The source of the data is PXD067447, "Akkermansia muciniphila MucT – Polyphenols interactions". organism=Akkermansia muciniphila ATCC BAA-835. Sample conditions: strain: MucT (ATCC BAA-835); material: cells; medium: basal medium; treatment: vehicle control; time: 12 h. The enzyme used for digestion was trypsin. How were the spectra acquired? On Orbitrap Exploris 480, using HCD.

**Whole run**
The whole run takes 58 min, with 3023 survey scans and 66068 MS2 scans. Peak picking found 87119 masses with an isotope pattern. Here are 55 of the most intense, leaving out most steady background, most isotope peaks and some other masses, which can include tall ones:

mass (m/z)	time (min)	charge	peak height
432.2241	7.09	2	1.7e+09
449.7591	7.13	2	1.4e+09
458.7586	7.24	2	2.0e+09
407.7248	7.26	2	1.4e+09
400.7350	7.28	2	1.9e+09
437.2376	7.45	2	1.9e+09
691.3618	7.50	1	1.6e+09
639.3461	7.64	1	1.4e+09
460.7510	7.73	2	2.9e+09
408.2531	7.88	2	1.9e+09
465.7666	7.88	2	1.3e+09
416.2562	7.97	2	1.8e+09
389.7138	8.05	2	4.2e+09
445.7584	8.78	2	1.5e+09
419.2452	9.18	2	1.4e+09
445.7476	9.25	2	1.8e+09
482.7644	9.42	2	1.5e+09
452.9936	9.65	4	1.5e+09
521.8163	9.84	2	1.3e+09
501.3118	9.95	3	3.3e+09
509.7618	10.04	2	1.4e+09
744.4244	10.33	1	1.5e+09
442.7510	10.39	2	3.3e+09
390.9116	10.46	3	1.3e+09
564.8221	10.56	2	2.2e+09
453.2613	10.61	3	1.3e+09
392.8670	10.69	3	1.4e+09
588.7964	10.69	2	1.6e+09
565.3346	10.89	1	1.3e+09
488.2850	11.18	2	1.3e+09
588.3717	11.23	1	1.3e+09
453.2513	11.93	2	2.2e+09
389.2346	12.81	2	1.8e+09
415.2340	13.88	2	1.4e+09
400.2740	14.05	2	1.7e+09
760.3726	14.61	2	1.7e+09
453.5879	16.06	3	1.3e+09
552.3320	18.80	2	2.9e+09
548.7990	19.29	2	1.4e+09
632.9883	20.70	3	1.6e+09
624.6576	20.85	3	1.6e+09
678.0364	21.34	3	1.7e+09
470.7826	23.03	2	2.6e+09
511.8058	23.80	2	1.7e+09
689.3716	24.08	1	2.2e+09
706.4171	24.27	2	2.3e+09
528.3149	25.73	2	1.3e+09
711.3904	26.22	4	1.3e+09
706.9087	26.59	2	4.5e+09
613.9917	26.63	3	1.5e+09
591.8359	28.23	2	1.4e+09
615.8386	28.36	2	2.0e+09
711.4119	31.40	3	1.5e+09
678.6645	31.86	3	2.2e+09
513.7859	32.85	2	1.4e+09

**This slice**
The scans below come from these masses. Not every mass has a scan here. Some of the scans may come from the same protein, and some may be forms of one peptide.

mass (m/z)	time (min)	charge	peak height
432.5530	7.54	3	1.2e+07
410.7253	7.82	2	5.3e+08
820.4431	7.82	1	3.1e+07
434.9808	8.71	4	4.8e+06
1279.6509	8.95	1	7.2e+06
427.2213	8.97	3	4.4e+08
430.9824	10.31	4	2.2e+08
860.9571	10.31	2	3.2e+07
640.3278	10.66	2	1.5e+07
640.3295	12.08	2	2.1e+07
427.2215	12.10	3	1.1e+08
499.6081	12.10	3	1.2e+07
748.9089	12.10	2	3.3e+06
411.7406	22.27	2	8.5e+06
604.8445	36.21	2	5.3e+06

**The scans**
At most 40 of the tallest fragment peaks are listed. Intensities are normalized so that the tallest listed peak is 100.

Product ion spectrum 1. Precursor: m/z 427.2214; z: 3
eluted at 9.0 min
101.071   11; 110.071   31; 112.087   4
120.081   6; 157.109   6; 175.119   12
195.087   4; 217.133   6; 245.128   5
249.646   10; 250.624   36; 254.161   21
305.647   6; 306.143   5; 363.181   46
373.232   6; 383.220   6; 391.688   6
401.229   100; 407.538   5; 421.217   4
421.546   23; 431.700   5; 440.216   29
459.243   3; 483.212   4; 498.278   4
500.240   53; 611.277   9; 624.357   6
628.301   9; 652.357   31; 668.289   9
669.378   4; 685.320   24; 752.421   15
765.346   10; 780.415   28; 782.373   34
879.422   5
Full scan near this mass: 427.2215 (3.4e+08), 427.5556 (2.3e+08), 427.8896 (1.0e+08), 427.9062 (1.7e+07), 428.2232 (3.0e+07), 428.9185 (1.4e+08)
Assigned peaks:
175.119 y1
363.181 y3
500.240 y4
250.624 y4 2+
628.301 y5
685.320 y6
782.373 y7
391.688 y7 2+
879.422 y8
440.216 y8 2+
254.161 b2
401.229 b3
498.278 b4
249.646 b4 2+
652.357 b6
780.415 b7
459.243 b8 2+
157.109 y1-H2O
483.212 y4-NH3
611.277 y5-NH3
306.143 y5-NH3 2+
668.289 y6-NH3
765.346 y7-NH3
431.700 y8-NH3 2+
383.220 b3-H2O
373.232 a3
624.357 a6
752.421 a7
421.217 prec-H2O 3+
421.546 prec-NH3 3+
195.087 internal-HG
217.133 internal-PF-CO
245.128 internal-PF
101.071 immonium Q
110.071 immonium H
112.087 immonium R-NH3
120.081 immonium F
Call: RPFPPGQHGMR
How sure: high, 99%
Protein: Small ribosomal subunit protein uS4 (rpsD, B2UNG3)

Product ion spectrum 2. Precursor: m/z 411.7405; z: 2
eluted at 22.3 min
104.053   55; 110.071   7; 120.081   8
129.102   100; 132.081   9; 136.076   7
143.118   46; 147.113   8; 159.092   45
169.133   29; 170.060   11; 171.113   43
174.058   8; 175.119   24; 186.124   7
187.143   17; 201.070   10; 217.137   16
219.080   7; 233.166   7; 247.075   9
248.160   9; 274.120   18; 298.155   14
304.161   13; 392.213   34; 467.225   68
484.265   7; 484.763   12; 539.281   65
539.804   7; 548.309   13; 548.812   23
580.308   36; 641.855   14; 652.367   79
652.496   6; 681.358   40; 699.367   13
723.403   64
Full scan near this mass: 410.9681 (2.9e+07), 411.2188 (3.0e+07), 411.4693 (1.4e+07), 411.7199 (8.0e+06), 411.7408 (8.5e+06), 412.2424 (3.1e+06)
Assigned peaks:
147.113 y1
248.160 y2
392.213 y4
539.281 y5
652.367 y6
723.403 y7
171.113 b2
129.102 y1-H2O
143.118 a2
120.081 immonium F
Call: VALFGSTK
How sure: high, 99%
Protein: Small ribosomal subunit protein uS4 (rpsD, B2UNG3)

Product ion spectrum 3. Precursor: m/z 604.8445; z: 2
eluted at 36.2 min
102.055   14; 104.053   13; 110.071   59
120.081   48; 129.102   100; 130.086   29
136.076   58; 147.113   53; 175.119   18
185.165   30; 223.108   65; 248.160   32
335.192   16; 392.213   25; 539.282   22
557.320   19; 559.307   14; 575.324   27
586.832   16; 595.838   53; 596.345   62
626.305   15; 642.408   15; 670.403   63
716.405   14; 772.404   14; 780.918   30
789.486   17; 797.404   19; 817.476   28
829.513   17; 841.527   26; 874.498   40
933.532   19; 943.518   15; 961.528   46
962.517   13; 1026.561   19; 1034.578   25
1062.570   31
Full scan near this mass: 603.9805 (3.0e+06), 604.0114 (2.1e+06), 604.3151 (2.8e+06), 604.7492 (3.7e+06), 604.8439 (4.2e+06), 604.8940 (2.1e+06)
Compared with scan 2, this peptide measures about 386.21 Da heavier. Recurring here: that scan's y1, y2, y4 and y5. Shifted by that mass: scan 2's b2 to 557.320 (b5 here).
Assigned peaks:
147.113 y1
248.160 y2
335.192 y3
392.213 y4
539.282 y5
1026.561 y10
557.320 b5
670.403 b6
817.476 b7
874.498 b8
961.528 b9
1062.570 b10
129.102 y1-H2O
130.086 y1-NH3
943.518 b9-H2O
642.408 a6
933.532 a9
1034.578 a10
595.838 prec-H2O 2+
120.081 immonium F
596.345 prec-H2O 2+ 13C
Call: (+26)-RFGVALFGSTK
How sure: medium, 80%
Protein: Small ribosomal subunit protein uS4 (rpsD, B2UNG3), if the peptide is right

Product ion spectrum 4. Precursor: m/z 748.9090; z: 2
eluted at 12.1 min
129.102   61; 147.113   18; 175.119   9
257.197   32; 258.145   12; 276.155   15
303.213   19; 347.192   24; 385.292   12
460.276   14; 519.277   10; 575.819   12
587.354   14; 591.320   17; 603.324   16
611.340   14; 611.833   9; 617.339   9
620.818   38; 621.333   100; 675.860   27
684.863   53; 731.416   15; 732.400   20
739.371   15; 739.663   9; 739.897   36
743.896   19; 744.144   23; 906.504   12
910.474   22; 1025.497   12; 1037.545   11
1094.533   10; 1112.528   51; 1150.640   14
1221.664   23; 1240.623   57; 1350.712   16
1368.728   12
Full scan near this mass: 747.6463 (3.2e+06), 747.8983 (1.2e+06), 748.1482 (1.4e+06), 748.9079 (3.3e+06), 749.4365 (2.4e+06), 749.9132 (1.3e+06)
Assigned peaks:
147.113 y1
276.155 y2
347.192 y3
460.276 y4
591.320 y5
910.474 y8
1025.497 y9
1112.528 y10
1240.623 y11
620.818 y11 2+
1368.728 y12
684.863 y12 2+
257.197 b2
385.292 b3
587.354 b5
906.504 b8
1037.545 b9
519.277 b9 2+
1150.640 b10
575.819 b10 2+
1221.664 b11
611.340 b11 2+
1350.712 b12
675.860 b12 2+
129.102 y1-H2O
258.145 y2-H2O
1094.533 y10-H2O
732.400 b6-H2O
739.897 prec-H2O 2+
Call: KKKSDYGVMLAEK
How sure: high, 99%
Protein: Small ribosomal subunit protein uS4 (rpsD, B2UNG3)

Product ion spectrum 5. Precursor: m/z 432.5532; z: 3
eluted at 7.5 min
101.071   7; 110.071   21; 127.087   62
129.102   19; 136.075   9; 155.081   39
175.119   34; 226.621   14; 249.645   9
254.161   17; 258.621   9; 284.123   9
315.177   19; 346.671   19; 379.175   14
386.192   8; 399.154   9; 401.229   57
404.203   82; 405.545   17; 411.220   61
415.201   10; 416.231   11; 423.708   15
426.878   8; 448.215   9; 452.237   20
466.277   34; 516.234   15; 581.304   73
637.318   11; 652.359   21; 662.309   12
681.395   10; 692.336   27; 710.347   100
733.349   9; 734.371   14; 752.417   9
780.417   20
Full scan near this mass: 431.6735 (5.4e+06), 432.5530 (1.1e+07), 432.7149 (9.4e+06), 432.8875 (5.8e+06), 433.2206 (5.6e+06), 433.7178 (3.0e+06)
Relative to scan 1, this peptide measures about 16.00 Da heavier. The peaks in common include scan 1's b2, b3, b4 2+, b6, b7 and y1. Moved by the same mass, divided by the ion's charge: that scan's y3 to 379.175, y4 to 516.234, y4 2+ to 258.621, y8 2+ to 448.215.
Assigned peaks:
175.119 y1
379.175 y3
516.234 y4
258.621 y4 2+
448.215 y8 2+
254.161 b2
401.229 b3
249.645 b4 2+
652.359 b6
780.417 b7
315.177 y3-CH4SO
452.237 y4-CH4SO
226.621 y4-CH4SO 2+
637.318 y6-CH4SO
734.371 y7-CH4SO
752.417 a7
411.220 prec-CH4SO 3+
426.878 prec-NH3 3+
101.071 immonium Q
110.071 immonium H
Call: RPFPPGQHGM(ox)R
How sure: high, 99%
Protein: Small ribosomal subunit protein uS4 (rpsD, B2UNG3)
Probable second peptide in the scan: GPEDYKR [z=2] - b2 155.081, b3 284.123, b4 399.154, y3 466.277, y4 581.304, y5 710.347

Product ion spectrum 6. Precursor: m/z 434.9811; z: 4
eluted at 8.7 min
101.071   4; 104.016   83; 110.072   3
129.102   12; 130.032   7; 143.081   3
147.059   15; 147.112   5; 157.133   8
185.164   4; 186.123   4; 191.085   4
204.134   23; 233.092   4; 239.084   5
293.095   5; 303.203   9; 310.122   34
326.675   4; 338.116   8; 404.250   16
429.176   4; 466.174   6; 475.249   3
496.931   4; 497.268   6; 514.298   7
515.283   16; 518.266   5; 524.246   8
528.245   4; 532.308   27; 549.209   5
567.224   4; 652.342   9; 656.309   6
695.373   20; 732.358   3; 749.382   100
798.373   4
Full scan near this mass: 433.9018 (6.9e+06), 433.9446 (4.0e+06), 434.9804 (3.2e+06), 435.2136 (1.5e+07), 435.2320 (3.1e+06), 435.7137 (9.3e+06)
Assigned peaks:
798.373 y7
475.249 y12 3+
518.266 y13 3+
157.133 a2
101.071 immonium Q
110.072 immonium H
Call: ALEKRPFPPGQHGM(ox)R
How sure: low, 55%
Protein: Small ribosomal subunit protein uS4 (rpsD, B2UNG3), if the peptide is right

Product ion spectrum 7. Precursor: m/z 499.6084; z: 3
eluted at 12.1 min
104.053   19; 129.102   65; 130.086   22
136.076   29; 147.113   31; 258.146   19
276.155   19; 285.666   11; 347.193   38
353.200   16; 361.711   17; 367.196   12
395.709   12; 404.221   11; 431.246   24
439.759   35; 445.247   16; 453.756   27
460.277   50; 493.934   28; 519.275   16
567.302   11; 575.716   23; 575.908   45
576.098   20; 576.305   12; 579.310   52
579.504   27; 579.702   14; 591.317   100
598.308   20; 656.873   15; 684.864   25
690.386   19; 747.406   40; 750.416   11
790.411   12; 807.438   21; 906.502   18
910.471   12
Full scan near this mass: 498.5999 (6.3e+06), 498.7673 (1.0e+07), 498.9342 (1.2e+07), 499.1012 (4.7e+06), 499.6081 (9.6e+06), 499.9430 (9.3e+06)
The same neutral mass as scan 4, in a different charge state and at about the same time. Recurring here: scan 4's b9 2+, y1, y2, y3, y4, y5, y8 and y12 2+.
Assigned peaks:
147.113 y1
276.155 y2
347.193 y3
460.277 y4
591.317 y5
690.386 y6
747.406 y7
910.471 y8
684.864 y12 2+
129.102 b2 2+
750.416 b6
807.438 b7
404.221 b7 2+
906.502 b8
453.756 b8 2+
519.275 b9 2+
130.086 y1-NH3
258.146 y2-H2O
285.666 b5-NH3 2+
367.196 b6-NH3 2+
790.411 b7-NH3
395.709 b7-NH3 2+
445.247 b8-NH3 2+
567.302 b10-NH3 2+
493.934 prec-NH3 3+
104.053 immonium M
136.076 immonium Y
Call: KKKSDYGVMLAEK
How sure: high, 99%
Protein: Small ribosomal subunit protein uS4 (rpsD, B2UNG3)

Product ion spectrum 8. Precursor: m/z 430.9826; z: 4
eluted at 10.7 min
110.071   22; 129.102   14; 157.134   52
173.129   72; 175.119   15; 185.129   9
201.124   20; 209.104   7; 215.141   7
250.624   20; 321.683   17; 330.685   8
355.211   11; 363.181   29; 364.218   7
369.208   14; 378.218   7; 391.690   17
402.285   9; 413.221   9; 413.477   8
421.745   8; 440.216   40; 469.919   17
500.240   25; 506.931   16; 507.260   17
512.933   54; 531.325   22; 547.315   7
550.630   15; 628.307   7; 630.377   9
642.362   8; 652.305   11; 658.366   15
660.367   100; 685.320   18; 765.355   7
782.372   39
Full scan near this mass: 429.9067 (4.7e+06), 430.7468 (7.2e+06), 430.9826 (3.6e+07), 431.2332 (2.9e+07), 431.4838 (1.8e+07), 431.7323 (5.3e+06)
Compared with scan 1, this peptide measures about 441.26 Da heavier. The peaks in common include that scan's y1, y3, y4, y4 2+, y6, y7, y7 2+ and y8 2+.
Assigned peaks:
175.119 y1
363.181 y3
500.240 y4
250.624 y4 2+
685.320 y6
782.372 y7
391.690 y7 2+
440.216 y8 2+
469.919 y12 3+
512.933 y13 3+
550.630 y14 3+
413.221 y14 4+
185.129 b2
421.745 b7 2+
547.315 b10 2+
157.134 a2
110.071 immonium H
Call: ALEKRPFPPGQHGMR
How sure: high, 99%
Protein: Small ribosomal subunit protein uS4 (rpsD, B2UNG3)

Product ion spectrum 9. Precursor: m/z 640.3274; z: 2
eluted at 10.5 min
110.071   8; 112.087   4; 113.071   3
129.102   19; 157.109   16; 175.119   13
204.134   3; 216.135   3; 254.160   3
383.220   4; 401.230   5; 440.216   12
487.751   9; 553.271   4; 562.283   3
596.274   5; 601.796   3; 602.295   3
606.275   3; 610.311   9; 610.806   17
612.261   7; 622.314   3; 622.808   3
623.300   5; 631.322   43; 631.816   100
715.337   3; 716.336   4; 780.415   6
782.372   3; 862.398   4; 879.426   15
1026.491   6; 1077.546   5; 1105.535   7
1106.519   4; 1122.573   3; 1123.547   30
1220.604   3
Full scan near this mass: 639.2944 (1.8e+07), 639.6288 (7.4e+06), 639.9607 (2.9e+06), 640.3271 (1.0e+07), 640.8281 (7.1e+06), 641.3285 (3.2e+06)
Same neutral mass as scan 1, in a different charge state. The peaks in common include scan 1's b2, b3, b7, y1, y7, y8 and y8 2+.
Assigned peaks:
175.119 y1
782.372 y7
879.426 y8
440.216 y8 2+
1026.491 y9
1123.547 y10
254.160 b2
401.230 b3
780.415 b7
487.751 b9 2+
1105.535 b10
553.271 b10 2+
157.109 y1-H2O
862.398 y8-NH3
1106.519 y10-NH3
383.220 b3-H2O
1077.546 a10
631.322 prec-H2O 2+
631.816 prec-NH3 2+
110.071 immonium H
112.087 immonium R-NH3
Call: RPFPPGQHGMR
How sure: high, 99%
Protein: Small ribosomal subunit protein uS4 (rpsD, B2UNG3)

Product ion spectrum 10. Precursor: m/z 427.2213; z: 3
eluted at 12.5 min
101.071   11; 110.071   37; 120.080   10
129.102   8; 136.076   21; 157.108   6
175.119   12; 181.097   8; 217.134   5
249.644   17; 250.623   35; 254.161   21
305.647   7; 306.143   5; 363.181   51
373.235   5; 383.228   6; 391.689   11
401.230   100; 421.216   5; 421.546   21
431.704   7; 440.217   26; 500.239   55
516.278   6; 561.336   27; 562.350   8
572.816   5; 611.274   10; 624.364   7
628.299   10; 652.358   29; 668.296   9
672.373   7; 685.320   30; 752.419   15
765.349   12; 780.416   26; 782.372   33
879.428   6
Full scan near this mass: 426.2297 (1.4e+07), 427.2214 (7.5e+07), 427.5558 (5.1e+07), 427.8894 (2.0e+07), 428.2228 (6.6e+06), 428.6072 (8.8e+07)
The same precursor as scan 1, but 3 min later. Recurring here: that scan's y4, y4 2+, y5, y6, y7, y7 2+, y8 and y8 2+.
Assigned peaks:
175.119 y1
363.181 y3
500.239 y4
250.623 y4 2+
628.299 y5
685.320 y6
782.372 y7
391.689 y7 2+
879.428 y8
440.217 y8 2+
254.161 b2
401.230 b3
249.644 b4 2+
652.358 b6
780.416 b7
157.108 y1-H2O
611.274 y5-NH3
306.143 y5-NH3 2+
668.296 y6-NH3
765.349 y7-NH3
431.704 y8-NH3 2+
373.235 a3
624.364 a6
752.419 a7
421.216 prec-H2O 3+
421.546 prec-NH3 3+
101.071 immonium Q
110.071 immonium H
120.080 immonium F
Call: RPFPPGQHGMR
How sure: high, 99%
Protein: Small ribosomal subunit protein uS4 (rpsD, B2UNG3)

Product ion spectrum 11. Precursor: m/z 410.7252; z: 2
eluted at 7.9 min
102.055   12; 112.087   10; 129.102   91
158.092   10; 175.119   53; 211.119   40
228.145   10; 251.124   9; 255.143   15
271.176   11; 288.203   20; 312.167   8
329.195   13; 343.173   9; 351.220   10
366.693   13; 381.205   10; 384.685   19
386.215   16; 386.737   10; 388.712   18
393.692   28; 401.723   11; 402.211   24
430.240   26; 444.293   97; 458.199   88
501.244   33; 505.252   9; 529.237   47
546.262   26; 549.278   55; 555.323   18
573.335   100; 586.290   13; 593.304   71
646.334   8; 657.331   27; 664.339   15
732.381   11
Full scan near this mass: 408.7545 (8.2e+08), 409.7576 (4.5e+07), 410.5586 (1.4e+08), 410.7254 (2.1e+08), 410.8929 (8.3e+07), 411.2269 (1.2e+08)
Assigned peaks:
175.119 y1
329.195 y3
430.240 y4
593.304 y5
228.145 b2
549.278 b5
646.334 b6
158.092 y1-NH3
255.143 y2-NH3
312.167 y3-NH3
732.381 y6-NH3
366.693 y6-NH3 2+
211.119 b2-NH3
401.723 prec-H2O 2+
402.211 prec-NH3 2+
112.087 immonium R-NH3
Call: ARYTGPR
How sure: high, 99%
Protein: Small ribosomal subunit protein uS4 (rpsD, B2UNG3)
Probable second peptide in the scan: ADRDAKEGVIR [z=3] - y2 288.203, b3 343.173, y4 444.293, b4 458.199, b5 529.237, y5 573.335, b6 657.331

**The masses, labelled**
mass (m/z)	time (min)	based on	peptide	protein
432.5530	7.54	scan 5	RPFPPGQHGM(ox)R	rpsD
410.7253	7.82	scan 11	ARYTGPR	rpsD
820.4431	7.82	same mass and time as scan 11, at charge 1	ARYTGPR	rpsD
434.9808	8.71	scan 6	ALEKRPFPPGQHGM(ox)R (uncertain)	rpsD, if the peptide is right
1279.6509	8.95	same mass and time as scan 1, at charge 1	RPFPPGQHGMR	rpsD
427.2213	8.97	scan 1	RPFPPGQHGMR	rpsD
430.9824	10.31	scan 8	ALEKRPFPPGQHGMR	rpsD
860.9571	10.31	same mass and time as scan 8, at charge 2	ALEKRPFPPGQHGMR	rpsD
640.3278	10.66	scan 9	RPFPPGQHGMR	rpsD
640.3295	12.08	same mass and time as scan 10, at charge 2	RPFPPGQHGMR	rpsD
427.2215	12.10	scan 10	RPFPPGQHGMR	rpsD
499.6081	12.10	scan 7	KKKSDYGVMLAEK	rpsD
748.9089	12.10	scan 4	KKKSDYGVMLAEK	rpsD
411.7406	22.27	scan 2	VALFGSTK	rpsD
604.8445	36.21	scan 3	(+26)-RFGVALFGSTK (uncertain)	rpsD, if the peptide is right

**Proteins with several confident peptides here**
- Scans 1, 2, 4, 5, 7, 8, 9, 10 and 11: 5 peptides of Small ribosomal subunit protein uS4 (rpsD, B2UNG3). These scans cover residues 2-8, 17-39 and 43-55 of its 203 residues. Scans 3 and 6 may belong here too.